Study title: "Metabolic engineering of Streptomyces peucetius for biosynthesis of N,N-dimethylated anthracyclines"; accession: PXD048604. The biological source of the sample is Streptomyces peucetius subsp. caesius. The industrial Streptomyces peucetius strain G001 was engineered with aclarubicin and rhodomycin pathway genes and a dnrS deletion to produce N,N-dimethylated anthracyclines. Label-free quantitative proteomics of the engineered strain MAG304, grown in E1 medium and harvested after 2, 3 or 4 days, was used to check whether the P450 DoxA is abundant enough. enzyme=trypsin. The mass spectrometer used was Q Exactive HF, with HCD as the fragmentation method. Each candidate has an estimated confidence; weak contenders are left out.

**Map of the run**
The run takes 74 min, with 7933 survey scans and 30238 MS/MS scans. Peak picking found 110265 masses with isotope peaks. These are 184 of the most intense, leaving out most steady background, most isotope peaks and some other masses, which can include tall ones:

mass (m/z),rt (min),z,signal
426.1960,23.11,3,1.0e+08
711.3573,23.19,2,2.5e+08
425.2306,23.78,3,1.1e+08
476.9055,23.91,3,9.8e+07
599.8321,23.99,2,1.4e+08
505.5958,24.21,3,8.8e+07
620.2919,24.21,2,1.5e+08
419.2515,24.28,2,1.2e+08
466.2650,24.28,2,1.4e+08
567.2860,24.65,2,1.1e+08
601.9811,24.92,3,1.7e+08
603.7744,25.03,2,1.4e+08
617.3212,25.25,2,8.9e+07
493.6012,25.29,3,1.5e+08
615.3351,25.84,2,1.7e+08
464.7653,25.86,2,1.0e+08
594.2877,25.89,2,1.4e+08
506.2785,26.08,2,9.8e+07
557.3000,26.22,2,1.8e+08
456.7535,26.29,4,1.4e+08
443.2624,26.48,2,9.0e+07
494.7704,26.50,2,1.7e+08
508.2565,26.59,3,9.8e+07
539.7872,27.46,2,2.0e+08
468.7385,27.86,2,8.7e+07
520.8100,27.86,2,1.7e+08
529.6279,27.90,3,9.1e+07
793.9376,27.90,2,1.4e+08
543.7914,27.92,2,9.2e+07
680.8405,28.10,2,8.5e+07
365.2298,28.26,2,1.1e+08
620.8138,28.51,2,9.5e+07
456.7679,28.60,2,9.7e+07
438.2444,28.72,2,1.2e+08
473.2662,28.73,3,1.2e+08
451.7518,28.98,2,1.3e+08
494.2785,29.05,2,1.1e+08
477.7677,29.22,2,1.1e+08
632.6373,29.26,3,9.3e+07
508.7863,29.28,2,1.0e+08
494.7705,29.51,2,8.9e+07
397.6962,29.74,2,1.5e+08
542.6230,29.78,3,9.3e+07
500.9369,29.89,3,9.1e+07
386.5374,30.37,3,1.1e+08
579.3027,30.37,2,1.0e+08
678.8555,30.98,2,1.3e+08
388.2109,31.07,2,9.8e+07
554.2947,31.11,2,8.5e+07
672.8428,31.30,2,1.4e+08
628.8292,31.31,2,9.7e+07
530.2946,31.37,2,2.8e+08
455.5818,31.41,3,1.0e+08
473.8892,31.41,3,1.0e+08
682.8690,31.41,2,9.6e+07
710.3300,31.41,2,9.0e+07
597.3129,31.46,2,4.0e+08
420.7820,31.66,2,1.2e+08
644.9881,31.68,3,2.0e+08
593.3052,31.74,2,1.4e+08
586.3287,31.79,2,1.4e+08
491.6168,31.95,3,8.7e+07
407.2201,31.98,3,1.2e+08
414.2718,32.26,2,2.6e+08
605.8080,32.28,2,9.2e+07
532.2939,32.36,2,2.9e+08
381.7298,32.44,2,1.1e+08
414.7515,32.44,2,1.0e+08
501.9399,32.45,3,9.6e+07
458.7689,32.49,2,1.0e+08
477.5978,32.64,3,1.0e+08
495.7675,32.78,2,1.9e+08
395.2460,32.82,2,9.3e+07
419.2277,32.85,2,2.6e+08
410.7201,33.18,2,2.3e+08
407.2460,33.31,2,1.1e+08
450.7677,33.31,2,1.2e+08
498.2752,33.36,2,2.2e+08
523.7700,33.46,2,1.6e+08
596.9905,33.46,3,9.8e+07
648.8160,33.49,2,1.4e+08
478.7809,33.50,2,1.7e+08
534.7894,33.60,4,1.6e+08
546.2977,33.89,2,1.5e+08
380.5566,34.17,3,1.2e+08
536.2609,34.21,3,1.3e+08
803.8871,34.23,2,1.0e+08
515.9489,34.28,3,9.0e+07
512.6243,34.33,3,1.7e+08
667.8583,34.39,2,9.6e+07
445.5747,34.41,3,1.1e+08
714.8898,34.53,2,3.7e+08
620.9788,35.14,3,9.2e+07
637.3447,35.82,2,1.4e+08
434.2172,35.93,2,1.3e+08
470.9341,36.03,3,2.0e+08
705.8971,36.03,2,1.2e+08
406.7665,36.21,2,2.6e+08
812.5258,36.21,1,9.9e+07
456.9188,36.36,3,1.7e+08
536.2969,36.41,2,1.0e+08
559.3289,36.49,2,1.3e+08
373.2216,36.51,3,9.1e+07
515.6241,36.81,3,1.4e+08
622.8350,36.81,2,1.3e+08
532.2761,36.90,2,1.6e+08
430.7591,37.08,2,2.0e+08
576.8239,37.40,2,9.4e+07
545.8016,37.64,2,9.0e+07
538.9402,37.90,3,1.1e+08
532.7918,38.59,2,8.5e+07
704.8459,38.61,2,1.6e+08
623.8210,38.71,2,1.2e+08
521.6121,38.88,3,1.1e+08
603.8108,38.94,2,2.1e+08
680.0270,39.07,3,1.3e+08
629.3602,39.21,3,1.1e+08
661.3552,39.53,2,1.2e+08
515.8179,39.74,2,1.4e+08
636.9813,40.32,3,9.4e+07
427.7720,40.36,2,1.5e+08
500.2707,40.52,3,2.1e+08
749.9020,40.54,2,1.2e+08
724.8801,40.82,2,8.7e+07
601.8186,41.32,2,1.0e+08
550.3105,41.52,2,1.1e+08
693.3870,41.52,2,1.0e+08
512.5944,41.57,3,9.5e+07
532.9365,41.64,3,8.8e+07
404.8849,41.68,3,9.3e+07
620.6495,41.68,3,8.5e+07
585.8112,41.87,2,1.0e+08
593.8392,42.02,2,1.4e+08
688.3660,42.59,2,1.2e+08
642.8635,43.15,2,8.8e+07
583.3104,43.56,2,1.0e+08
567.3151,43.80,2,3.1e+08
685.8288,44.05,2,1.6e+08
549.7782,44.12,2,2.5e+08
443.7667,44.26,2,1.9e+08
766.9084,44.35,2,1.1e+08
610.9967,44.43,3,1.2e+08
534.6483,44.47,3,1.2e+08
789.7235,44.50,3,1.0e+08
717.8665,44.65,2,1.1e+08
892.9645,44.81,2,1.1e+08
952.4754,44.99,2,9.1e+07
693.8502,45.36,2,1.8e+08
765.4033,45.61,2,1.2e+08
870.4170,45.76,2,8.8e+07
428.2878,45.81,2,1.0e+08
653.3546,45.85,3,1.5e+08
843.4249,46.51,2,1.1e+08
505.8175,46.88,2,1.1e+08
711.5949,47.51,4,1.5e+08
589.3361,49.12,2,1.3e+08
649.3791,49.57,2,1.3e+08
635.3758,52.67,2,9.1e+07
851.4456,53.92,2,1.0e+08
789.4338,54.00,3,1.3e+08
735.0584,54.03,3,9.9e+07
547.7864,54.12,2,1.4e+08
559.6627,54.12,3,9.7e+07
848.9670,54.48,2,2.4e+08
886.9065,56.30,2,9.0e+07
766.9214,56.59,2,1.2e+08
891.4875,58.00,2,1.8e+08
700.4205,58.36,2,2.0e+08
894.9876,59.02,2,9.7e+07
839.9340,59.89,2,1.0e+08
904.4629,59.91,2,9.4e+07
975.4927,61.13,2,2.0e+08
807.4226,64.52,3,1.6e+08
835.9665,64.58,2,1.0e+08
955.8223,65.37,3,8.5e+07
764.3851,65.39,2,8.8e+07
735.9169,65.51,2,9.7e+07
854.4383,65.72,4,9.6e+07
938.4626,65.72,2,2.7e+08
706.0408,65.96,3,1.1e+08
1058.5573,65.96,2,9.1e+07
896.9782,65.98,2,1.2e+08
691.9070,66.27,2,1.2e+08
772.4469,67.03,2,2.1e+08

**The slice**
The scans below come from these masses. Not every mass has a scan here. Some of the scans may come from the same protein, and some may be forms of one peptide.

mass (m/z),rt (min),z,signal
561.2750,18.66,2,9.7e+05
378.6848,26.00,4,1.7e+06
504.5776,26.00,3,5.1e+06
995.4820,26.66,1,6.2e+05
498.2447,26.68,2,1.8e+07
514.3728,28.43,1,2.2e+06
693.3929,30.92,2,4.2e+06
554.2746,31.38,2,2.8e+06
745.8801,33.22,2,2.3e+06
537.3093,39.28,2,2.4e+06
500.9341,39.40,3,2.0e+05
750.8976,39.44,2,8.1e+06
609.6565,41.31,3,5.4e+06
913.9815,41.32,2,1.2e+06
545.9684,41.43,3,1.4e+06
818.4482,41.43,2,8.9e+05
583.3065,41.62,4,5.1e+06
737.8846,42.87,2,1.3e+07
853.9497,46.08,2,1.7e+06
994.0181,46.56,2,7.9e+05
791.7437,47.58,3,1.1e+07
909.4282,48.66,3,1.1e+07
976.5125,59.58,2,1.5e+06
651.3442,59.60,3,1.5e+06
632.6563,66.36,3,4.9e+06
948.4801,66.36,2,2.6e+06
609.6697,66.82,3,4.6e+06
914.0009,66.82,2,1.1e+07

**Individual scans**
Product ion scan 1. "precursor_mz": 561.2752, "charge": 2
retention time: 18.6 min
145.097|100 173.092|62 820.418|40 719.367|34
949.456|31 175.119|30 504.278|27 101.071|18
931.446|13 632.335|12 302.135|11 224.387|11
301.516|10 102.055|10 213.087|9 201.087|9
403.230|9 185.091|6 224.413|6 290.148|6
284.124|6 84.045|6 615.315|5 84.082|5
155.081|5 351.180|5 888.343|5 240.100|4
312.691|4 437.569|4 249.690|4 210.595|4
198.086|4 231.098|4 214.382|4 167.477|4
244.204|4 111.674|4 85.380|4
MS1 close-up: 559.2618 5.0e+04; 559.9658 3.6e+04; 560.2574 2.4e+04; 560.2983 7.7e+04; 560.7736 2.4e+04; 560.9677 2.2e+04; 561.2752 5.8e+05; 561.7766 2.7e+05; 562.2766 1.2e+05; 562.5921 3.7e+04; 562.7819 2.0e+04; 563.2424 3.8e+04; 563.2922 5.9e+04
Best candidate: TAETSQTLDR, firm, 99%
Interpreted peaks:
- 175.119: y1
- 290.148: y2
- 403.230: y3
- 504.278: y4
- 632.335: y5
- 719.367: y6
- 820.418: y7
- 949.456: y8
- 173.092: b2
- 302.135: b3
- 615.315: y5-NH3
- 351.180: y6-H2O 2+
- 931.446: y8-H2O
- 155.081: b2-H2O
- 284.124: b3-H2O
- 145.097: a2
- 201.087: int(AE)
- 213.087: int(ET-H2O)
- 231.098: int(ET)
- 84.045: immonium E-H2O
- 101.071: immonium Q
- 102.055: immonium E

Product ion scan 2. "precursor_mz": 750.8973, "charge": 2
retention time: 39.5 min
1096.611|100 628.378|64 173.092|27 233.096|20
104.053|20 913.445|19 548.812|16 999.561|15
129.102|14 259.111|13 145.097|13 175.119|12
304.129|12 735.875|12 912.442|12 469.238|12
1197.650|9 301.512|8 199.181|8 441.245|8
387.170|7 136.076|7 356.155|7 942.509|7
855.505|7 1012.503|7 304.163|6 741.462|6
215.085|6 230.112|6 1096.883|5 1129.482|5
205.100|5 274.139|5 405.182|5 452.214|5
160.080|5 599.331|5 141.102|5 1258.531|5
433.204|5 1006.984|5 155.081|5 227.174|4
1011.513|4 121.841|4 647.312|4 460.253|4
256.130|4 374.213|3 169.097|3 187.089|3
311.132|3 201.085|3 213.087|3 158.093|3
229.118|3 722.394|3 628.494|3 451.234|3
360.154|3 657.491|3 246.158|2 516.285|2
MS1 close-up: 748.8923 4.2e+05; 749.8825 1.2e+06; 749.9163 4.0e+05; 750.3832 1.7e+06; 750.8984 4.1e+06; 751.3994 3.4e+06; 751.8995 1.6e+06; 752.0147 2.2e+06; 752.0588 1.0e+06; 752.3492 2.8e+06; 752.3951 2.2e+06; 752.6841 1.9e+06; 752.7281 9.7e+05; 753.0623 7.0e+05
Best candidate: TAMTPGSNIPLTAAR, firm, 99%
Interpreted peaks:
- 175.119: y1
- 246.158: y2
- 628.378: y6
- 741.462: y7
- 855.505: y8
- 999.561: y10
- 1096.611: y11
- 548.812: y11 2+
- 1197.650: y12
- 599.331: y12 2+
- 173.092: b2
- 304.129: b3
- 405.182: b4
- 158.093: y1-NH3
- 155.081: b2-H2O
- 387.170: b4-H2O
- 145.097: a2
- 205.100: int(MT-CO)
- 215.085: int(MT-H2O)
- 233.096: int(MT)
- 256.130: int(TPG)
- 356.155: int(PGSN)
- 469.238: int(PGSNI)
- 104.053: immonium M

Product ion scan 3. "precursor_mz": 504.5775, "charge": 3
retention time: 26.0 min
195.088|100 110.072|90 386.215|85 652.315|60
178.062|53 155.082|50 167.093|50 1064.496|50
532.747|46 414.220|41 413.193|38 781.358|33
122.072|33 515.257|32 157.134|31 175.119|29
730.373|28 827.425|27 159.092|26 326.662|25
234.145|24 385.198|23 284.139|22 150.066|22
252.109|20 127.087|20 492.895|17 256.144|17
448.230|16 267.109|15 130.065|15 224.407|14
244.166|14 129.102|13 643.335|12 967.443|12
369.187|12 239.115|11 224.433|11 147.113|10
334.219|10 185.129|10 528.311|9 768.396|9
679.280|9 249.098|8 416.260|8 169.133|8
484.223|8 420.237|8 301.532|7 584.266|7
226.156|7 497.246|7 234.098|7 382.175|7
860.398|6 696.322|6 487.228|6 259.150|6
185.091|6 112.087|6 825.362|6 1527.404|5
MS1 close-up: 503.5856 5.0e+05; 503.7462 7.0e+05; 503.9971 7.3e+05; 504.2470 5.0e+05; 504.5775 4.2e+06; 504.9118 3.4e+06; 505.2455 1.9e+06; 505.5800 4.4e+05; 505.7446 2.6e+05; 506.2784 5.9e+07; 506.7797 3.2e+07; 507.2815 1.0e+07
Best candidate: GHGPVPWEHEPNR, firm, 99%
Interpreted peaks:
- 175.119: y1
- 386.215: y3
- 515.257: y4
- 652.315: y5
- 326.662: y5 2+
- 781.358: y6
- 967.443: y7
- 484.223: y7 2+
- 1064.496: y8
- 532.747: y8 2+
- 195.088: b2
- 252.109: b3
- 448.230: b5
- 860.398: b8
- 369.187: y3-NH3
- 497.246: y4-H2O
- 382.175: y6-H2O 2+
- 234.098: b3-H2O
- 167.093: a2
- 420.237: a5
- 127.087: int(GP-CO)
- 155.082: int(GP)
- 239.115: int(EH-CO)
- 249.098: int(EH-H2O)
- 256.144: int(PW-CO)
- 267.109: int(EH)
- 284.139: int(PW)
- 679.280: int(PWEHE)
- 110.072: immonium H
- 112.087: immonium R-NH3
- 159.092: immonium W

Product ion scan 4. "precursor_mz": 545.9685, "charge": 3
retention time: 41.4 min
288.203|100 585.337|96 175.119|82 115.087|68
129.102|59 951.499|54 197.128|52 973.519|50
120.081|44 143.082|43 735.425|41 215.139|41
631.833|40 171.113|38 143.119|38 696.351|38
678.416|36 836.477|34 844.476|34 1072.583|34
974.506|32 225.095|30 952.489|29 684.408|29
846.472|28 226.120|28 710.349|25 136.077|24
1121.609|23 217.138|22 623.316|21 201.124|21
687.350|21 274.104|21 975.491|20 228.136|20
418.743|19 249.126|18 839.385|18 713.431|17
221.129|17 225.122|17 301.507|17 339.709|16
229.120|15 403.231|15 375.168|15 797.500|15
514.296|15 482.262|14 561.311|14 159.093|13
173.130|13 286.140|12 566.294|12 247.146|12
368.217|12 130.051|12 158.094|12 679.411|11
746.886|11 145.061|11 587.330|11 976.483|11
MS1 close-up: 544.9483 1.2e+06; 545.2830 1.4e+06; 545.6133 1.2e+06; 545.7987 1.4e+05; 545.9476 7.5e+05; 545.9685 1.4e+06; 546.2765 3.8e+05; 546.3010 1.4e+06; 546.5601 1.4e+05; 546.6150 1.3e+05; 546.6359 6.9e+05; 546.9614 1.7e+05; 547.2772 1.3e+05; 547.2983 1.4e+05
Best candidate: GSVTGLGLDTGPGHLVR, good, 90%
Interpreted peaks:
- 175.119: y1
- 339.709: y6 2+
- 735.425: y7
- 368.217: y7 2+
- 836.477: y8
- 418.743: y8 2+
- 951.499: y9
- 1121.609: y11
- 561.311: y11 2+
- 145.061: b2
- 158.094: y1-NH3
- 226.120: b3-H2O
- 228.136: int(GLG)
- 274.104: int(DTG)
- 286.140: int(GLD)
Likely interfering peptide: AAGDTFVEMKPAELR (3+, m/z 545.61): b2 143.082, y2 288.203, y5 585.337, y6 713.431, y7 844.476, y8 973.519, y9 1072.583

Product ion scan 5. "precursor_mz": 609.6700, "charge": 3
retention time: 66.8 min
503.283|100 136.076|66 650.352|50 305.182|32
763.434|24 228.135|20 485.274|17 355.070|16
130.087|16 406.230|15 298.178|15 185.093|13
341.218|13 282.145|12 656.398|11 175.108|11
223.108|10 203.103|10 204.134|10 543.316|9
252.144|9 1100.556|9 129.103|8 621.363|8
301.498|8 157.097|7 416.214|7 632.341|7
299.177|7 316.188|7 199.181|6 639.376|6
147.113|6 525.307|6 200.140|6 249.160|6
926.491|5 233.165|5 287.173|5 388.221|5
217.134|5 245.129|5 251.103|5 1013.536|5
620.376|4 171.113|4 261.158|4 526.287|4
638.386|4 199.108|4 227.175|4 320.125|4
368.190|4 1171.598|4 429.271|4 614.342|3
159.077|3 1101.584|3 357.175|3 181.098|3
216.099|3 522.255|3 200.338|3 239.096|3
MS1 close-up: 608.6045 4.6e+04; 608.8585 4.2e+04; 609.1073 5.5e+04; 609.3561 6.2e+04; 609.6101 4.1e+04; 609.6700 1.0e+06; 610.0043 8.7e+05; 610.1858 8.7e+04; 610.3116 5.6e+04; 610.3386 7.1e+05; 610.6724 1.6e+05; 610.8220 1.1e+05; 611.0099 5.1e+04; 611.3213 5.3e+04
Best candidate: TTLLNLASSYLFPTTGK, firm, 99%
Interpreted peaks:
- 147.113: y1
- 204.134: y2
- 305.182: y3
- 406.230: y4
- 503.283: y5
- 252.144: y5 2+
- 650.352: y6
- 763.434: y7
- 926.491: y8
- 1013.536: y9
- 1100.556: y10
- 1171.598: y11
- 203.103: b2
- 316.188: b3
- 429.271: b4
- 543.316: b5
- 656.398: b6
- 129.103: y1-H2O
- 130.087: y1-NH3
- 287.173: y3-H2O
- 388.221: y4-H2O
- 485.274: y5-H2O
- 632.341: y6-H2O
- 185.093: b2-H2O
- 298.178: b3-H2O
- 525.307: b5-H2O
- 526.287: b5-NH3
- 638.386: b6-H2O
- 639.376: b6-NH3
- 175.108: a2
- 159.077: int(AS)
- 171.113: int(PT-CO)
- 181.098: int(PT-H2O)
- 199.108: int(PT)
- 199.181: int(LL-CO)
- 200.140: int(LN-CO)
- 217.134: int(FP-CO)
- 223.108: int(SY-CO)
- 227.175: int(LL)
- 228.135: int(LN)
- 233.165: int(LF-CO)
- 245.129: int(FP)
- 251.103: int(SY)
- 261.158: int(LF)
- 341.218: int(LLN)
- 357.175: int(PTTG)
- 136.076: immonium Y

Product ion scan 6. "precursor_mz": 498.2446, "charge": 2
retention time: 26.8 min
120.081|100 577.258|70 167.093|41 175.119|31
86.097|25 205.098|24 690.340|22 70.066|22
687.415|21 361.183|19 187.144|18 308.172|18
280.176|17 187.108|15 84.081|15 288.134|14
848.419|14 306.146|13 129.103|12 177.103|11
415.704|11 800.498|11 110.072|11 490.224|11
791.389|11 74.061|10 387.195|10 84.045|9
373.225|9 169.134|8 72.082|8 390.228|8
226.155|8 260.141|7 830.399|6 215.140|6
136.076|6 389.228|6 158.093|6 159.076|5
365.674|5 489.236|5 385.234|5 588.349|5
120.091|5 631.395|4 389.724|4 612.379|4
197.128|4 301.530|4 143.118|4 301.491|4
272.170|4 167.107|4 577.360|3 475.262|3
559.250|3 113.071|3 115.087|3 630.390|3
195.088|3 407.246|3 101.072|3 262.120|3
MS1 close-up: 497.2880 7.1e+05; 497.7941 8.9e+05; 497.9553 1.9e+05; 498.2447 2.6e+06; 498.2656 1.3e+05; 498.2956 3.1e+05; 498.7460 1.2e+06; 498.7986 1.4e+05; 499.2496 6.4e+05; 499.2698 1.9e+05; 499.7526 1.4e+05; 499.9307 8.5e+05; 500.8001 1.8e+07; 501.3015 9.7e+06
Best candidate: FGTLSEGER, firm, 99%
Interpreted peaks:
- 175.119: y1
- 361.183: y3
- 490.224: y4
- 577.258: y5
- 690.340: y6
- 791.389: y7
- 848.419: y8
- 205.098: b2
- 306.146: b3
- 158.093: y1-NH3
- 559.250: y5-H2O
- 387.195: y7-H2O 2+
- 830.399: y8-H2O
- 415.704: y8-H2O 2+
- 288.134: b3-H2O
- 177.103: a2
- 489.236: prec-H2O 2+
- 159.076: int(GT)
- 187.144: int(TL-CO)
- 197.128: int(TL-H2O)
- 215.140: int(TL)
- 74.061: immonium T
- 84.045: immonium E-H2O
- 86.097: immonium L/I
- 120.081: immonium F

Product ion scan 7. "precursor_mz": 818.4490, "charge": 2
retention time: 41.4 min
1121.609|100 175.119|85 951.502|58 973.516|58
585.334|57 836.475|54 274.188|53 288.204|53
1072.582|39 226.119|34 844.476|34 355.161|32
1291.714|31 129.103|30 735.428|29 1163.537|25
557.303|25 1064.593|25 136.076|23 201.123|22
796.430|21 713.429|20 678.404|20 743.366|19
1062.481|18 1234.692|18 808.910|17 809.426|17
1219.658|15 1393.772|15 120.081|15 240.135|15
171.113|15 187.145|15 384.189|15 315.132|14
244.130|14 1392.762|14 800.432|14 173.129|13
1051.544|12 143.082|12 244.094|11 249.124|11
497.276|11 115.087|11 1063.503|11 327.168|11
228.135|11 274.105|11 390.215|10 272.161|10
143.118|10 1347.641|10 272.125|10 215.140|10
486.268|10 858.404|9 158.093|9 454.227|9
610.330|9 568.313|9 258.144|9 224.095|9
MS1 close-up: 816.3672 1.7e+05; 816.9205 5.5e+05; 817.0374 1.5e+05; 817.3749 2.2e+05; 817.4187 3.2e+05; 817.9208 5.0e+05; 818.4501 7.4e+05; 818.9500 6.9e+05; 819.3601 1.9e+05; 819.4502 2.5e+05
The same neutral mass as scan 4, in a different charge state and at about the same time. Recurring here: that scan's y1, y7, y8, y9 and y11.
Best candidate: GSVTGLGLDTGPGHLVR, firm, 99%
Interpreted peaks:
- 175.119: y1
- 274.188: y2
- 678.404: y6
- 735.428: y7
- 836.475: y8
- 951.502: y9
- 1064.593: y10
- 1121.609: y11
- 1234.692: y12
- 1291.714: y13
- 1392.762: y14
- 244.130: b3
- 158.093: y1-NH3
- 226.119: b3-H2O
- 327.168: b4-H2O
- 384.189: b5-H2O
- 497.276: b6-H2O
- 143.118: int(GL-CO)
- 171.113: int(GL)
- 173.129: int(VT-CO)
- 201.123: int(VT)
- 228.135: int(GLG)
- 240.135: int(VTG-H2O)
- 258.144: int(VTG)
- 272.161: int(TGL)
- 274.105: int(DTG)
- 1393.772: y14 isotope
Likely interfering peptide: DGVTVTGFDGEPADVR (2+, m/z 817.89): b3 272.125, y5 557.303, y7 743.366, y10 1062.481, y11 1163.537

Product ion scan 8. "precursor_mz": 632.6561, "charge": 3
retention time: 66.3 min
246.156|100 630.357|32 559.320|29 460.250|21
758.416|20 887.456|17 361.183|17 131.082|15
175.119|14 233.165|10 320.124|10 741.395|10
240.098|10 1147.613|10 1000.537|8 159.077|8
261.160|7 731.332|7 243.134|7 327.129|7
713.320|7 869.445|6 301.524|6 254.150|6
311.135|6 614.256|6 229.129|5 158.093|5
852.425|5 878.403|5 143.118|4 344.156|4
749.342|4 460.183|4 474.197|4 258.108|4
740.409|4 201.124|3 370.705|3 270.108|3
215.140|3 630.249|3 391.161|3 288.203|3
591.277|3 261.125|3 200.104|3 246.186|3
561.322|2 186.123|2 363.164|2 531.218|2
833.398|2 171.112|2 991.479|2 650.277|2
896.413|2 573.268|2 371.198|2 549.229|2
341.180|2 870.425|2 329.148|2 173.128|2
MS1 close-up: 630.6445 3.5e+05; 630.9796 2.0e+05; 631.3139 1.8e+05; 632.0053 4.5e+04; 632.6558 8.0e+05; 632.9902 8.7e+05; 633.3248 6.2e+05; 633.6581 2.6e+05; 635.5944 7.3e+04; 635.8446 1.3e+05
Best candidate: SAFGDATVFLEQAVVDAR, firm, 99%
Interpreted peaks:
- 175.119: y1
- 246.156: y2
- 361.183: y3
- 460.250: y4
- 559.320: y5
- 630.357: y6
- 758.416: y7
- 887.456: y8
- 1000.537: y9
- 1147.613: y10
- 869.445: y16 2+
- 159.077: b2
- 363.164: b4
- 549.229: b6
- 650.277: b7
- 749.342: b8
- 896.413: b9
- 158.093: y1-NH3
- 229.129: y2-NH3
- 344.156: y3-NH3
- 740.409: y7-H2O
- 741.395: y7-NH3
- 370.705: y7-H2O 2+
- 371.198: y7-NH3 2+
- 870.425: y8-NH3
- 460.183: b5-H2O
- 531.218: b6-H2O
- 731.332: b8-H2O
- 878.403: b9-H2O
- 991.479: b10-H2O
- 131.082: a2
- 143.118: int(AV-CO)
- 171.112: int(AV)
- 173.128: int(TV-CO)
- 200.104: int(QA)
- 201.124: int(TV)
- 215.140: int(LE-CO)
- 233.165: int(FL-CO)
- 240.098: int(EQ-H2O)
- 243.134: int(LE)
- 258.108: int(EQ)
- 261.160: int(FL)
- 311.135: int(EQA-H2O)
- 320.124: int(FGD)
- 329.148: int(EQA)
- 391.161: int(AFGD)

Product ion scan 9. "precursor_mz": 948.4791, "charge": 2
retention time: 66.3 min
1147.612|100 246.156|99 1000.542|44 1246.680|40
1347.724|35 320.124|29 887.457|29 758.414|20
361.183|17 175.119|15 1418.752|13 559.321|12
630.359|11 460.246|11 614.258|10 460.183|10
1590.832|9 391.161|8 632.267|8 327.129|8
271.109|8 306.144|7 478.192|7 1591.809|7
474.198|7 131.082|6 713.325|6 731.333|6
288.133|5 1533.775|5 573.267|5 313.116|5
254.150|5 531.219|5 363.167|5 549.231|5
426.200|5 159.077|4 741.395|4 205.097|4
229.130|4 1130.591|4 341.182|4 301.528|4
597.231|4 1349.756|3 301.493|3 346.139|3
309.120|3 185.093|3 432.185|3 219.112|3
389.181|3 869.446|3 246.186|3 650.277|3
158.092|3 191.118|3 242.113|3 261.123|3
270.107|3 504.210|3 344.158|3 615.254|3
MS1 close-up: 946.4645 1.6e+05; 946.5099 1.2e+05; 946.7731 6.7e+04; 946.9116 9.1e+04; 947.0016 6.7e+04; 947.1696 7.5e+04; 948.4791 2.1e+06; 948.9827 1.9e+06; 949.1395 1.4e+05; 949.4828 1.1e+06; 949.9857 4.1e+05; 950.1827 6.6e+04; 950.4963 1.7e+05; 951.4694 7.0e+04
The same neutral mass as scan 8, in a different charge state and at about the same time. Shared peaks include that scan's y4, y5, y6, y7, y8, y9, y10 and y16 2+.
Best candidate: SAFGDATVFLEQAVVDAR, firm, 99%
Interpreted peaks:
- 175.119: y1
- 246.156: y2
- 361.183: y3
- 460.246: y4
- 559.321: y5
- 630.359: y6
- 758.414: y7
- 887.457: y8
- 1000.542: y9
- 1147.612: y10
- 1246.680: y11
- 1347.724: y12
- 1418.752: y13
- 1533.775: y14
- 869.446: y16 2+
- 159.077: b2
- 306.144: b3
- 363.167: b4
- 478.192: b5
- 549.231: b6
- 650.277: b7
- 158.092: y1-NH3
- 229.130: y2-NH3
- 344.158: y3-NH3
- 741.395: y7-NH3
- 1130.591: y10-NH3
- 288.133: b3-H2O
- 460.183: b5-H2O
- 531.219: b6-H2O
- 632.267: b7-H2O
- 731.333: b8-H2O
- 131.082: a2
- 191.118: int(AF-CO)
- 205.097: int(FG)
- 219.112: int(AF)
- 320.124: int(FGD)
- 391.161: int(AFGD)

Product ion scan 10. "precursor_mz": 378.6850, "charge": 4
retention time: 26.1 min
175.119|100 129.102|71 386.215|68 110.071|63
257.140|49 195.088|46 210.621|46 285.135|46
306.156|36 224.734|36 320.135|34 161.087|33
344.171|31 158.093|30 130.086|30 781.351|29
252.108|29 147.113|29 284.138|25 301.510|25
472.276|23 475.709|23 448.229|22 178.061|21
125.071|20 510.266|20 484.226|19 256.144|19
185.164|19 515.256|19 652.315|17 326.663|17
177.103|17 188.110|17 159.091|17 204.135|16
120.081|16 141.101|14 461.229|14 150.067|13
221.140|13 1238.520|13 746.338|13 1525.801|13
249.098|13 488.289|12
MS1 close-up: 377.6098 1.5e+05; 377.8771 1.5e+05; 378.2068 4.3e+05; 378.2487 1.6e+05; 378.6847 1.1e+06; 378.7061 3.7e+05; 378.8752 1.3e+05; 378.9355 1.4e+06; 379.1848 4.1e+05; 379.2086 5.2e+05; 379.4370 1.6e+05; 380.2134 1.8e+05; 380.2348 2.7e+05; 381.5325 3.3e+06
The same neutral mass as scan 3, in a different charge state and at about the same time. The peaks in common include that scan's b5, y1, y3, y4, y5, y5 2+, y6 and y7 2+.
Best candidate: GHGPVPWEHEPNR, firm, 99%
Interpreted peaks:
- 175.119: y1
- 386.215: y3
- 515.256: y4
- 652.315: y5
- 326.663: y5 2+
- 781.351: y6
- 484.226: y7 2+
- 195.088: b2
- 252.108: b3
- 448.229: b5
- 158.093: y1-NH3
- 475.709: y7-NH3 2+
- 110.071: immonium H
- 159.091: immonium W

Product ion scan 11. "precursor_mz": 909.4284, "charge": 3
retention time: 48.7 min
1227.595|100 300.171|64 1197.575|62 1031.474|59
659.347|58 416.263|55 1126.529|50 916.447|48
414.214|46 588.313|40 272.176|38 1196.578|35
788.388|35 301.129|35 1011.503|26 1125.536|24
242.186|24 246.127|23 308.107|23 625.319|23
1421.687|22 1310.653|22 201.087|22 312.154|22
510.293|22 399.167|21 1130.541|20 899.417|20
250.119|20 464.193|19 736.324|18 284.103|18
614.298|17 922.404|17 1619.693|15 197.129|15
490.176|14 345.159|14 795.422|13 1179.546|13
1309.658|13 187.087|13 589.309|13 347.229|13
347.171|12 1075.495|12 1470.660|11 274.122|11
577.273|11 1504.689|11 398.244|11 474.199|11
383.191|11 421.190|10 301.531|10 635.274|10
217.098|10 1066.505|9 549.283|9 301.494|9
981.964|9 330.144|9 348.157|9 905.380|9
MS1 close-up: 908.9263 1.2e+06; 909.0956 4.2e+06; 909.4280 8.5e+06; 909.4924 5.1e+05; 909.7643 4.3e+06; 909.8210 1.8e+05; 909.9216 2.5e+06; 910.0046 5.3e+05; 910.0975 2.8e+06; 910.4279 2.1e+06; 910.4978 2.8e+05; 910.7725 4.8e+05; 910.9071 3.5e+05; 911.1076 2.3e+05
Best candidate: IWNYWTGGKDNYPVDQEAGDQIR isolated at M+1, firm, 98%
Interpreted peaks:
- 416.263: y3
- 588.313: y5
- 659.347: y6
- 788.388: y7
- 916.447: y8
- 1031.474: y9
- 1130.541: y10
- 1227.595: y11
- 614.298: y11 2+
- 1504.689: y13
- 981.964: y18 2+
- 300.171: b2
- 414.214: b3
- 577.273: b4
- 899.417: y8-NH3
- 1066.505: y19-NH3 2+
- 272.176: a2
- 549.283: a4
- 197.129: int(PV)
- 201.087: int(EA)
- 301.129: int(WN)
- 312.154: int(PVD)
- 464.193: int(WNY)

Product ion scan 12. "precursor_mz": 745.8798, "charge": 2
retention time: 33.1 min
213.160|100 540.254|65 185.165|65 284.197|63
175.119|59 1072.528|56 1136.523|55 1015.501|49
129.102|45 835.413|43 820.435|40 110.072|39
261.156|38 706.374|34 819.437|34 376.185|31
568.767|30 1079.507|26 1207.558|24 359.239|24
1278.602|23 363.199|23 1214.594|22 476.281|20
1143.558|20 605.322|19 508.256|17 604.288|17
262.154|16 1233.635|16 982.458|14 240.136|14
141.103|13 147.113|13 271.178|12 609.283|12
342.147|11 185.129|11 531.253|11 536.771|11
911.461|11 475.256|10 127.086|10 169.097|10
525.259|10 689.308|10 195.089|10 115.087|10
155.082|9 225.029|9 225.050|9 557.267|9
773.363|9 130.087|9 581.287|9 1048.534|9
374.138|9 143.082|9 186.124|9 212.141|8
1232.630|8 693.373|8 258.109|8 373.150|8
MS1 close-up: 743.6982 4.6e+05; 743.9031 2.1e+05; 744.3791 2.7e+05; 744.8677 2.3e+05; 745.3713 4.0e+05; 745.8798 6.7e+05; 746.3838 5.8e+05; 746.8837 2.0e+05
Best candidate: VLAAGPM(ox)ETELTSR, firm, 99%
Interpreted peaks:
- 175.119: y1
- 262.154: y2
- 363.199: y3
- 476.281: y4
- 605.322: y5
- 706.374: y6
- 835.413: y7
- 982.458: y8
- 1079.507: y9
- 540.254: y9 2+
- 1136.523: y10
- 568.767: y10 2+
- 1207.558: y11
- 604.288: y11 2+
- 1278.602: y12
- 213.160: b2
- 284.197: b3
- 1015.501: y9-CH4SO
- 508.256: y9-CH4SO 2+
- 531.253: y9-H2O 2+
- 1072.528: y10-CH4SO
- 536.771: y10-CH4SO 2+
- 1143.558: y11-CH4SO
- 1214.594: y12-CH4SO
- 185.165: a2
- 115.087: int(AA-CO)
- 127.086: int(GP-CO)
- 143.082: int(AA)
- 155.082: int(GP)
- 185.129: int(LA)
- 374.138: int(PM(ox)E)

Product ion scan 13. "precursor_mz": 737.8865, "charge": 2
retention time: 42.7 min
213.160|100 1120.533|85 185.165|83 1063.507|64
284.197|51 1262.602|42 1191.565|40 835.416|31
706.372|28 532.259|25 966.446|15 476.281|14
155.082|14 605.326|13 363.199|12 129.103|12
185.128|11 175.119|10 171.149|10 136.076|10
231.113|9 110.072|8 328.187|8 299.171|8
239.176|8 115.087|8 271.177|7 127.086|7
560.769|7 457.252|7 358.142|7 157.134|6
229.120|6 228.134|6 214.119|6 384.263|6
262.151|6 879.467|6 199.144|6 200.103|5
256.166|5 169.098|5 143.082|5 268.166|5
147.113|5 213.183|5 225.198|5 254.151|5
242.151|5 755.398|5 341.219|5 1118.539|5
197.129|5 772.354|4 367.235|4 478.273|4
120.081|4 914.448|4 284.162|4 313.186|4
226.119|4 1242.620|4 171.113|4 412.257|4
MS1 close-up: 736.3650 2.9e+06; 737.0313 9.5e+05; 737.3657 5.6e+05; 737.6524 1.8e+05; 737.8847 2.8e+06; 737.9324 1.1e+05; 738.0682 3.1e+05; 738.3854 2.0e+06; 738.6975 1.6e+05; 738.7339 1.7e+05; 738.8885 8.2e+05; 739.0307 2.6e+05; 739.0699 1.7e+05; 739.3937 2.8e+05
Compared with scan 12, this peptide measures about 15.99 Da lighter. The peaks in common include scan 12's b3, y1, y2, y3, y4, y5, y6 and y7. Shifted by that mass, divided by the ion's charge: that scan's y9 to 1063.507, y9 2+ to 532.259, y10 to 1120.533, y10 2+ to 560.769, y11 to 1191.565.
Best candidate: VLAAGPMETELTSR, firm, 99%
Interpreted peaks:
- 175.119: y1
- 262.151: y2
- 363.199: y3
- 476.281: y4
- 605.326: y5
- 706.372: y6
- 835.416: y7
- 1063.507: y9
- 532.259: y9 2+
- 1120.533: y10
- 560.769: y10 2+
- 1191.565: y11
- 1262.602: y12
- 213.160: b2
- 284.197: b3
- 412.257: b5
- 185.165: a2
- 384.263: a5
- 115.087: int(AA-CO)
- 127.086: int(GP-CO)
- 143.082: int(AA)
- 155.082: int(GP)
- 157.134: int(LA-CO)
- 185.128: int(LA)
- 200.103: int(AAG)
- 226.119: int(AGP)
- 256.166: int(LAA)
- 313.186: int(LAAG)
- 358.142: int(PME)

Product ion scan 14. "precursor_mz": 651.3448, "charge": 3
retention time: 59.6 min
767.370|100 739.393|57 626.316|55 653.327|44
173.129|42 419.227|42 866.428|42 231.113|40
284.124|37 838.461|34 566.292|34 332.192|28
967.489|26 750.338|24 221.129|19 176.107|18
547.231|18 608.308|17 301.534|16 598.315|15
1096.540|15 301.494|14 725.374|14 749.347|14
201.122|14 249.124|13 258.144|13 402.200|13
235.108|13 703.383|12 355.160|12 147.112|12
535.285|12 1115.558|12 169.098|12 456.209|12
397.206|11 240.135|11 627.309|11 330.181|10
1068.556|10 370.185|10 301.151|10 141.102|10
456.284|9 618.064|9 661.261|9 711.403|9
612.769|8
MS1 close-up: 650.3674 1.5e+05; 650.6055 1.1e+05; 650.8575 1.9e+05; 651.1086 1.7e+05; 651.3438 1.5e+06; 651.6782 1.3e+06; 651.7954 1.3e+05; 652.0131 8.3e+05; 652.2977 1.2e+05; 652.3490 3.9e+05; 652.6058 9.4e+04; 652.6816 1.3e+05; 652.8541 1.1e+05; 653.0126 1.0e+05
Best candidate: LPADATGLVFTVNSFSGQK, firm, 99%
Interpreted peaks:
- 147.112: y1
- 332.192: y3
- 419.227: y4
- 566.292: y5
- 653.327: y6
- 767.370: y7
- 866.428: y8
- 967.489: y9
- 397.206: b4
- 626.316: b7
- 739.393: b8
- 838.461: b9
- 258.144: y2-NH3
- 402.200: y4-NH3
- 749.347: y7-H2O
- 750.338: y7-NH3
- 1096.540: y10-H2O
- 598.315: y11-H2O 2+
- 608.308: b7-H2O
- 1068.556: b11-H2O
- 711.403: a8
- 141.102: int(PA-CO)
- 169.098: int(PA)
- 173.129: int(TV-CO)
- 201.122: int(TV)
- 221.129: int(FT-CO)
- 231.113: int(FT-H2O)
- 235.108: int(SF)
- 249.124: int(FT)
- 284.124: int(PAD)
- 301.151: int(VNS)
- 355.160: int(PADA)
- 456.209: int(PADAT)

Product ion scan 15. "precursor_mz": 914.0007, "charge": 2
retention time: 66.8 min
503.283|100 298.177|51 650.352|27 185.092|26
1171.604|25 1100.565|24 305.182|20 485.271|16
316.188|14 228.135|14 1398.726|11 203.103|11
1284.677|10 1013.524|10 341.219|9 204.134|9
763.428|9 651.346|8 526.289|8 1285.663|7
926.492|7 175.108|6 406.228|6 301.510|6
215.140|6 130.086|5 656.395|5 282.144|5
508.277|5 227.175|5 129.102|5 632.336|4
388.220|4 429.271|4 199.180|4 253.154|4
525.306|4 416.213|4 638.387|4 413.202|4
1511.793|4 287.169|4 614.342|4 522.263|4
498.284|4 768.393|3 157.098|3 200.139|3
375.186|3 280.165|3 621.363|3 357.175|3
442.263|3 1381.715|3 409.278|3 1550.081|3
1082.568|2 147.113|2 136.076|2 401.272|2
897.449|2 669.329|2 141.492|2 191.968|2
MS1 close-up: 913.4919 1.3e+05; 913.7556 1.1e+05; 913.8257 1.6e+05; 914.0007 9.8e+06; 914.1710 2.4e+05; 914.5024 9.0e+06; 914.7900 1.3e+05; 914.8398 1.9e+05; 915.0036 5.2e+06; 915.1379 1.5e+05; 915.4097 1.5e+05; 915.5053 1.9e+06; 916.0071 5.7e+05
Same neutral mass as scan 5, at another charge and at about the same time. Shared peaks include that scan's y4, y5, y6, y7, y8, y9, y10 and y11.
Best candidate: TTLLNLASSYLFPTTGK, firm, 99%
Interpreted peaks:
- 147.113: y1
- 204.134: y2
- 305.182: y3
- 406.228: y4
- 503.283: y5
- 650.352: y6
- 763.428: y7
- 926.492: y8
- 1013.524: y9
- 1100.565: y10
- 1171.604: y11
- 1284.677: y12
- 1398.726: y13
- 1511.793: y14
- 203.103: b2
- 316.188: b3
- 429.271: b4
- 656.395: b6
- 129.102: y1-H2O
- 130.086: y1-NH3
- 287.169: y3-H2O
- 388.220: y4-H2O
- 485.271: y5-H2O
- 632.336: y6-H2O
- 1082.568: y10-H2O
- 1381.715: y13-NH3
- 185.092: b2-H2O
- 298.177: b3-H2O
- 525.306: b5-H2O
- 526.289: b5-NH3
- 638.387: b6-H2O
- 175.108: a2
- 199.180: int(LL-CO)
- 200.139: int(LN-CO)
- 215.140: int(TL)
- 227.175: int(LL)
- 228.135: int(LN)
- 341.219: int(LLN)
- 357.175: int(PTTG)
- 442.263: int(TLLN)
- 136.076: immonium Y

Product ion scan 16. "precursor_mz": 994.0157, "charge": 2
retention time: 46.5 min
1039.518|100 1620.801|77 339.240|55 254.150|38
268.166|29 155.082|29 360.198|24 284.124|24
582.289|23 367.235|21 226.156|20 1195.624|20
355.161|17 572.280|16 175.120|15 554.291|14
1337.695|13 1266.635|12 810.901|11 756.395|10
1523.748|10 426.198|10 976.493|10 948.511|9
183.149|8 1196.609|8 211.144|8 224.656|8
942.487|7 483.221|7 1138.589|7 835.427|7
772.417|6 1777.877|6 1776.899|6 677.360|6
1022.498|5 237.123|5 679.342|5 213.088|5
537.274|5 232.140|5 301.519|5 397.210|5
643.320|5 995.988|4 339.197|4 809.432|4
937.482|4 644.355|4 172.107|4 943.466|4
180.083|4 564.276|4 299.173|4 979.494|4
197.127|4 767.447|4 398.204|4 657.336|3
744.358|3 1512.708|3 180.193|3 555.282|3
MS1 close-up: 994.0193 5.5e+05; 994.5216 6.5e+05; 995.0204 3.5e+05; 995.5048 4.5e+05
Best candidate: IPGVPGEAAGVPGELAPDANR, firm, 99%
Interpreted peaks:
- 175.120: y1
- 360.198: y3
- 572.280: y5
- 643.320: y6
- 756.395: y7
- 1039.518: y10
- 1138.589: y11
- 1195.624: y12
- 1266.635: y13
- 1337.695: y14
- 1523.748: y16
- 1620.801: y17
- 810.901: y17 2+
- 1776.899: y19
- 937.482: y20 2+
- 211.144: b2
- 268.166: b3
- 367.235: b4
- 948.511: b11
- 1022.498: y10-NH3
- 183.149: a2
- 339.240: a4
- 155.082: int(PG)
- 197.127: int(VP)
- 213.088: int(PD)
- 254.150: int(PGV)
- 284.124: int(PGE)
- 299.173: int(AAGV)
- 355.161: int(PGEA)
- 397.210: int(PGEL)
- 426.198: int(PGEAA)
- 483.221: int(PGEAAG)

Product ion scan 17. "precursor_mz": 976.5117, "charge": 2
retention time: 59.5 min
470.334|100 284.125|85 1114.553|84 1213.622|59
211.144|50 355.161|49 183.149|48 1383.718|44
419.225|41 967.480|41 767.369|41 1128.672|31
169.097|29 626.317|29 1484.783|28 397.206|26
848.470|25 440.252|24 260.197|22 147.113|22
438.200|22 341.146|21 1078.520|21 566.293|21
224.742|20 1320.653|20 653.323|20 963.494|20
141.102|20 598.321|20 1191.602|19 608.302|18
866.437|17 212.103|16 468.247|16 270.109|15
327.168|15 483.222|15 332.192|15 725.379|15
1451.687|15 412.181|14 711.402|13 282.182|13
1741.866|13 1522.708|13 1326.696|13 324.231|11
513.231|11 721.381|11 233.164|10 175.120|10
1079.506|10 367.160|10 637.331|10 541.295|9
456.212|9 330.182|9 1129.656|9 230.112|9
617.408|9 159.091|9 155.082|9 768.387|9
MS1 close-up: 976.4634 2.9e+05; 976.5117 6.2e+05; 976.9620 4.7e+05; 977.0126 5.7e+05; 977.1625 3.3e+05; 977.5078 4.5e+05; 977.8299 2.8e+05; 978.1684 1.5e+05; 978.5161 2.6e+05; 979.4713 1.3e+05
The same neutral mass as scan 14, in a different charge state and at about the same time. The peaks in common include that scan's y1, y3, y4, y5, y6, y7, y8 and y9.
Best candidate: LPADATGLVFTVNSFSGQK, firm, 99%
Interpreted peaks:
- 147.113: y1
- 332.192: y3
- 419.225: y4
- 566.293: y5
- 653.323: y6
- 767.369: y7
- 866.437: y8
- 967.480: y9
- 1114.553: y10
- 1213.622: y11
- 1326.696: y12
- 1383.718: y13
- 1484.783: y14
- 1741.866: y17
- 211.144: b2
- 282.182: b3
- 397.206: b4
- 468.247: b5
- 626.317: b7
- 608.302: b7-H2O
- 721.381: b8-H2O
- 183.149: a2
- 440.252: a5
- 598.321: a7
- 141.102: int(PA-CO)
- 169.097: int(PA)
- 212.103: int(ATG-H2O)
- 230.112: int(ATG)
- 284.125: int(PAD)
- 355.161: int(PADA)
- 456.212: int(PADAT)
- 513.231: int(PADATG)

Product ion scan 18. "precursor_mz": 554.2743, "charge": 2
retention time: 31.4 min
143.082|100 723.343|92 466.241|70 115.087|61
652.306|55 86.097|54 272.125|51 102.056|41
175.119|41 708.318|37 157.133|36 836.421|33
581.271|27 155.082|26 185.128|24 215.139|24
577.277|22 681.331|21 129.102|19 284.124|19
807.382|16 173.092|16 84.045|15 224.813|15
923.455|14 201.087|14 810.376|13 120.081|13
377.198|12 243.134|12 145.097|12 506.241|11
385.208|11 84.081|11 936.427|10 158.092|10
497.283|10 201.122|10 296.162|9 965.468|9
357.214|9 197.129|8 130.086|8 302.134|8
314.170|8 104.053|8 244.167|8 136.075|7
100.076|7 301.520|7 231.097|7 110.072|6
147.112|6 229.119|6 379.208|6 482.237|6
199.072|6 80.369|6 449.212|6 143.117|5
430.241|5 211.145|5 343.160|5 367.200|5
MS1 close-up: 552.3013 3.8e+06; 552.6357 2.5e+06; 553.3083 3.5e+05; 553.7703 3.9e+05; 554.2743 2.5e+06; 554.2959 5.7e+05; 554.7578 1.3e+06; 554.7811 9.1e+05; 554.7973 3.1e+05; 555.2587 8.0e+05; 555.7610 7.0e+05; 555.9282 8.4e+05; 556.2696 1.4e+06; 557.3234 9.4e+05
Best candidate: AAELAADSGFR, firm, 99%
Interpreted peaks:
- 175.119: y1
- 379.208: y3
- 466.241: y4
- 581.271: y5
- 652.306: y6
- 723.343: y7
- 836.421: y8
- 965.468: y9
- 143.082: b2
- 272.125: b3
- 385.208: b4
- 158.092: y1-NH3
- 449.212: y4-NH3
- 367.200: b4-H2O
- 115.087: a2
- 357.214: a4
- 157.133: int(LA-CO)
- 185.128: int(LA)
- 201.087: int(AE)
- 215.139: int(EL-CO)
- 243.134: int(EL)
- 296.162: int(AEL-H2O)
- 314.170: int(AEL)
- 84.045: immonium E-H2O
- 86.097: immonium L/I
- 102.056: immonium E
- 120.081: immonium F
Likely interfering peptide: ATEVMAEAMR (2+, m/z 554.76): b2 173.092, b3 302.134, y3 377.198, y4 506.241, y5 577.277, y6 708.318, y7 807.382, y8 936.427

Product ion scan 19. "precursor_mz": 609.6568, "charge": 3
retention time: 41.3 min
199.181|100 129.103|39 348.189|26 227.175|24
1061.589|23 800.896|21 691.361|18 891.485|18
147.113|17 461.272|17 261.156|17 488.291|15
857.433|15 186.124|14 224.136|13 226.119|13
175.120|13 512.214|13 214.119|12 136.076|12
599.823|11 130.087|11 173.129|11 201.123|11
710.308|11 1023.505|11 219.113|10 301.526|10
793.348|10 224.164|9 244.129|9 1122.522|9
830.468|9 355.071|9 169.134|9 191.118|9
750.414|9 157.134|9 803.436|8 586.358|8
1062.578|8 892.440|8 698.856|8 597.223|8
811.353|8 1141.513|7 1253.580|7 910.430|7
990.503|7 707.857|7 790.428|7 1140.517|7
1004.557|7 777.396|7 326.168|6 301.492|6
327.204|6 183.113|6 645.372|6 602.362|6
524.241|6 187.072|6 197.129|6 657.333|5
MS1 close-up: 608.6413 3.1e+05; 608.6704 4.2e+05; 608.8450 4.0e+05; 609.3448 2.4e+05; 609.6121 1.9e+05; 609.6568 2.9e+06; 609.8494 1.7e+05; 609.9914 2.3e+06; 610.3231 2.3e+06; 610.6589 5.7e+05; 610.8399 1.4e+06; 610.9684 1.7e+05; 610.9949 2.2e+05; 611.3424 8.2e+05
Best candidate: LLADTDHGLTVTELSNK, firm, 99%
Interpreted peaks:
- 147.113: y1
- 261.156: y2
- 348.189: y3
- 461.272: y4
- 691.361: y6
- 790.428: y7
- 891.485: y8
- 1004.557: y9
- 1061.589: y10
- 599.823: y11 2+
- 657.333: y12 2+
- 707.857: y13 2+
- 800.896: y15 2+
- 857.433: y16 2+
- 227.175: b2
- 129.103: y1-H2O
- 130.087: y1-NH3
- 244.129: y2-NH3
- 698.856: y13-H2O 2+
- 199.181: a2
- 173.129: int(TV-CO)
- 183.113: int(TV-H2O)
- 187.072: int(AD)
- 201.123: int(TV)

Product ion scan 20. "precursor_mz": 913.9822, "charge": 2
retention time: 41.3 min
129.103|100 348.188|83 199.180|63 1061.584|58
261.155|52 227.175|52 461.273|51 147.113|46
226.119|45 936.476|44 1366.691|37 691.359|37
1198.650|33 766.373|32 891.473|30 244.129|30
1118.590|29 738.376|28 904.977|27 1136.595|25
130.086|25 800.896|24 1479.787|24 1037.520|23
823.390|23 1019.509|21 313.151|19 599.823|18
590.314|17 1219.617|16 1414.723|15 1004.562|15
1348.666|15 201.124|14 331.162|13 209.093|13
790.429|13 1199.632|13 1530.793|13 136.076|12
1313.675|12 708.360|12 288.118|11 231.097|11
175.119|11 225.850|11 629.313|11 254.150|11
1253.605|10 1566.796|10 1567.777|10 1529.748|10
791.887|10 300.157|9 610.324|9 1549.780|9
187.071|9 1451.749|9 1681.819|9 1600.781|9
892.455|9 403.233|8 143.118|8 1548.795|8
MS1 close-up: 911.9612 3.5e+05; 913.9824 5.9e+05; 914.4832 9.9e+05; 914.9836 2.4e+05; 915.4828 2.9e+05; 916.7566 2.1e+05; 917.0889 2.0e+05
The same neutral mass as scan 19, in a different charge state and at about the same time. Recurring here: scan 19's y4, y6, y7, y8, y9, y10, y11 2+ and y15 2+.
Best candidate: LLADTDHGLTVTELSNK, firm, 99%
Interpreted peaks:
- 147.113: y1
- 261.155: y2
- 348.188: y3
- 461.273: y4
- 590.314: y5
- 691.359: y6
- 790.429: y7
- 891.473: y8
- 1004.562: y9
- 1061.584: y10
- 1198.650: y11
- 599.823: y11 2+
- 1313.675: y12
- 1414.723: y13
- 1529.748: y14
- 1600.781: y15
- 800.896: y15 2+
- 227.175: b2
- 629.313: b6
- 766.373: b7
- 823.390: b8
- 936.476: b9
- 1037.520: b10
- 1136.595: b11
- 1366.691: b13
- 1479.787: b14
- 1566.796: b15
- 129.103: y1-H2O
- 130.086: y1-NH3
- 244.129: y2-NH3
- 331.162: y3-NH3
- 791.887: y15-H2O 2+
- 1019.509: b10-H2O
- 1118.590: b11-H2O
- 1219.617: b12-H2O
- 610.324: b12-H2O 2+
- 1348.666: b13-H2O
- 1548.795: b15-H2O
- 199.180: a2
- 738.376: a7
- 904.977: prec-H2O 2+
- 187.071: int(AD)
- 201.124: int(TV)
- 231.097: int(TE)
- 288.118: int(ADT)
- 300.157: int(LAD)

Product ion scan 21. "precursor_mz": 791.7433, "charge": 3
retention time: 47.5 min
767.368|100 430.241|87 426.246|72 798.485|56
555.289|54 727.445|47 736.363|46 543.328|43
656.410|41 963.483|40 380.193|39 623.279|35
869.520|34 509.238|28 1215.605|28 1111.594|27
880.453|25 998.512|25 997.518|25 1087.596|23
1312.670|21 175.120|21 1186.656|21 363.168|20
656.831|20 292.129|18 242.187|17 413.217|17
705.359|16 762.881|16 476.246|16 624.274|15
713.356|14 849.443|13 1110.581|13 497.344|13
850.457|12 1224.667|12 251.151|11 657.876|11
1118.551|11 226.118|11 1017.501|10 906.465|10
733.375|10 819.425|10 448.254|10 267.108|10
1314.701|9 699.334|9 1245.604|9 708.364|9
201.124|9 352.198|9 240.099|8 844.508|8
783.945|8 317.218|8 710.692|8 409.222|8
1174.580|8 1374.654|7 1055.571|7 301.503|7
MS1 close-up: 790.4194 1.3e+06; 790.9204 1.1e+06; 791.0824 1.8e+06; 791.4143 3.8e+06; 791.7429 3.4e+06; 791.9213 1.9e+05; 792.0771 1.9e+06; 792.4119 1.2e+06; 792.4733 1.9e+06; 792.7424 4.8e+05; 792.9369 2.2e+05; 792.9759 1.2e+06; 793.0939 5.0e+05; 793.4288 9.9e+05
Best candidate: (carb)-SIHENLLGGPPPTHLPDEPGPR, fair, 75%
Interpreted peaks:
- 175.120: y1
- 426.246: y4
- 555.289: y5
- 767.368: y7
- 880.453: y8
- 1017.501: y9
- 1118.551: y10
- 1215.605: y11
- 1312.670: y12
- 656.831: y12 2+
- 705.359: y13 2+
- 710.692: y20 3+
- 624.274: b5
- 850.457: b7
- 409.222: y4-NH3
- 226.118: b2-H2O
- 352.198: int(THL)
- 380.193: int(IHE)

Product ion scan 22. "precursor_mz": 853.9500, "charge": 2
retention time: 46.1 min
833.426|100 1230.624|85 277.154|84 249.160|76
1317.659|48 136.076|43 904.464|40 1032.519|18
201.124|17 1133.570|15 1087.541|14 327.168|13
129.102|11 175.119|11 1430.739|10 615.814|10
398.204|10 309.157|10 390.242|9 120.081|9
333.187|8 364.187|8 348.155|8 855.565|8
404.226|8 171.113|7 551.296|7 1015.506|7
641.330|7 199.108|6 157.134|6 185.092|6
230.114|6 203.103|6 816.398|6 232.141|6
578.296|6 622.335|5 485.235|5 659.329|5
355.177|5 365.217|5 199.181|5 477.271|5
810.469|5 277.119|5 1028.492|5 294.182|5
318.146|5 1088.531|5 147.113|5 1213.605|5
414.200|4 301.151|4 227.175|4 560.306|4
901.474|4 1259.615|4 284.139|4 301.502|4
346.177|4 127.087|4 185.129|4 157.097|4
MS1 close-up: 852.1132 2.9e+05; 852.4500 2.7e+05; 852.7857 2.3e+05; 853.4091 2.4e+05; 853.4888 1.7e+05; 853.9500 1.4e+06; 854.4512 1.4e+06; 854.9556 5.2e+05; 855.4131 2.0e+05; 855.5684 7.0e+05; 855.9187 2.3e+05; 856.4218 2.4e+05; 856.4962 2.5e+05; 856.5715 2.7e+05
Best candidate: LYISPTQAPNAFATGR, firm, 99%
Interpreted peaks:
- 175.119: y1
- 232.141: y2
- 333.187: y3
- 404.226: y4
- 551.296: y5
- 622.335: y6
- 833.426: y8
- 904.464: y9
- 1032.519: y10
- 1133.570: y11
- 1230.624: y12
- 615.814: y12 2+
- 1317.659: y13
- 659.329: y13 2+
- 1430.739: y14
- 277.154: b2
- 390.242: b3
- 477.271: b4
- 816.398: y8-NH3
- 1015.506: y10-NH3
- 1213.605: y12-NH3
- 249.160: a2
- 157.097: int(SP-CO)
- 171.113: int(PT-CO)
- 185.092: int(SP)
- 199.108: int(PT)
- 201.124: int(IS)
- 230.114: int(TQ)
- 301.151: int(TQA)
- 309.157: int(PTQ-H2O)
- 327.168: int(PTQ)
- 346.177: int(YIS-H2O)
- 364.187: int(YIS)
- 398.204: int(PTQA)
- 414.200: int(SPTQ)
- 120.081: immonium F
- 136.076: immonium Y

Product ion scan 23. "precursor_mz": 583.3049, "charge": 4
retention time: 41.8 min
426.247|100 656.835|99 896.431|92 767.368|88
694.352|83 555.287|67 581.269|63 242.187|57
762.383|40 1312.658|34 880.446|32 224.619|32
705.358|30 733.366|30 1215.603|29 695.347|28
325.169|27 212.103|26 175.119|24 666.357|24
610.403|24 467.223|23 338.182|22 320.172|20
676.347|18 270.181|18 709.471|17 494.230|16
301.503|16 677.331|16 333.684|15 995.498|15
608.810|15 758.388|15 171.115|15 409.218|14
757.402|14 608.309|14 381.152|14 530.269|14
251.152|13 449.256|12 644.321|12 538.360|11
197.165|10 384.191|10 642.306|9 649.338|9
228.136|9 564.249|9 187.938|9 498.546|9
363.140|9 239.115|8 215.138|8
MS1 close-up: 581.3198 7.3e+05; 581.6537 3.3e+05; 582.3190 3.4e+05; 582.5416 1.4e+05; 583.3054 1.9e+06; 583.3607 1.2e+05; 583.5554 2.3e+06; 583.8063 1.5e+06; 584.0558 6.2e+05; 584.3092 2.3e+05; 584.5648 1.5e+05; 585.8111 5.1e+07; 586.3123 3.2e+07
Best candidate: SIHENLLGGPPPTHLPDEPGPR, firm, 99%
Interpreted peaks:
- 175.119: y1
- 426.247: y4
- 555.287: y5
- 767.368: y7
- 384.191: y7 2+
- 880.446: y8
- 1215.603: y11
- 608.309: y11 2+
- 1312.658: y12
- 656.835: y12 2+
- 705.358: y13 2+
- 762.383: y15 2+
- 338.182: b3
- 467.223: b4
- 581.269: b5
- 694.352: b6
- 409.218: y4-NH3
- 320.172: b3-H2O
- 564.249: b5-NH3
- 676.347: b6-H2O
- 677.331: b6-NH3
- 666.357: a6
- 212.103: int(GGP)
- 228.136: int(NL)
- 239.115: int(TH)
- 251.152: int(IH)
- 363.140: int(HEN-H2O)
- 381.152: int(HEN)
- 530.269: int(PPPTH)
- 608.810: y11 2+ isotope

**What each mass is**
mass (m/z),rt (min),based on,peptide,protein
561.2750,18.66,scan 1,TAETSQTLDR,Helix-turn-helix domain-containing protein (A0ABY6I9C6)
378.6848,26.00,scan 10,GHGPVPWEHEPNR,DUF3151 domain-containing protein (A0ABY6IBW2)
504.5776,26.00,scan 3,GHGPVPWEHEPNR,DUF3151 domain-containing protein (A0ABY6IBW2)
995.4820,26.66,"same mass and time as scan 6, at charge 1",FGTLSEGER,ABC transporter ATP-binding protein (A0ABY6I341)
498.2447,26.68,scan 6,FGTLSEGER,ABC transporter ATP-binding protein (A0ABY6I341)
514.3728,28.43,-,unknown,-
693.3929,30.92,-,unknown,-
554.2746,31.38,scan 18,AAELAADSGFR,-
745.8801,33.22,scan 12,VLAAGPM(ox)ETELTSR,ABC transporter ATP-binding protein (A0ABY6I341)
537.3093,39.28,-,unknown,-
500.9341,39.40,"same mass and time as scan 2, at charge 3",TAMTPGSNIPLTAAR,TerD family protein (A0ABY6I3K0)
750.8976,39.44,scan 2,TAMTPGSNIPLTAAR,TerD family protein (A0ABY6I3K0)
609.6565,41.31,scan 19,LLADTDHGLTVTELSNK,Helix-turn-helix domain-containing protein (A0ABY6I9C6)
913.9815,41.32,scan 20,LLADTDHGLTVTELSNK,Helix-turn-helix domain-containing protein (A0ABY6I9C6)
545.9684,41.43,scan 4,GSVTGLGLDTGPGHLVR,FGGY family carbohydrate kinase (A0ABY6IFP1)
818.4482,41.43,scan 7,GSVTGLGLDTGPGHLVR,FGGY family carbohydrate kinase (A0ABY6IFP1)
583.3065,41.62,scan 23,SIHENLLGGPPPTHLPDEPGPR,DUF3151 domain-containing protein (A0ABY6IBW2)
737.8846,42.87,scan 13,VLAAGPMETELTSR,ABC transporter ATP-binding protein (A0ABY6I341)
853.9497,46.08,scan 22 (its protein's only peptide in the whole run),LYISPTQAPNAFATGR,htpX (rests on one peptide)
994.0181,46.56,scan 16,IPGVPGEAAGVPGELAPDANR,-
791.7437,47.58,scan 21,(carb)-SIHENLLGGPPPTHLPDEPGPR (uncertain),"DUF3151 domain-containing protein (A0ABY6IBW2), if the peptide is right"
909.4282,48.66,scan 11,IWNYWTGGKDNYPVDQEAGDQIR isolated at M+1,-
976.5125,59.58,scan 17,LPADATGLVFTVNSFSGQK,TerD family protein (A0ABY6I3K0)
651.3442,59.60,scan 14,LPADATGLVFTVNSFSGQK,TerD family protein (A0ABY6I3K0)
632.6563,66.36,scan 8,SAFGDATVFLEQAVVDAR,-
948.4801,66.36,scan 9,SAFGDATVFLEQAVVDAR,-
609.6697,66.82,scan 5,TTLLNLASSYLFPTTGK,ABC transporter ATP-binding protein (A0ABY6I341)
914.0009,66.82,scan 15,TTLLNLASSYLFPTTGK,ABC transporter ATP-binding protein (A0ABY6I341)

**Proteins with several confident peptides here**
- Scans 1, 19 and 20: 2 peptides of Helix-turn-helix domain-containing protein (OGH68_13330, A0ABY6I9C6). These scans cover residues 2-11 and 18-34 of its 213 residues.
- Scans 2, 14 and 17: 2 peptides of TerD family protein (OGH68_08220, A0ABY6I3K0). These scans cover residues 2-16 and 310-328 of its 400 residues.
- Scans 3, 10 and 23: 2 peptides of DUF3151 domain-containing protein (OGH68_19635, A0ABY6IBW2). These scans cover residues 2-23 and 84-96 of its 137 residues. Scan 21 may belong here too.
- Scans 5, 6, 12, 13 and 15: 3 peptides of ABC transporter ATP-binding protein (OGH68_07805, A0ABY6I341). These scans cover residues 44-60, 141-149 and 223-236 of its 263 residues.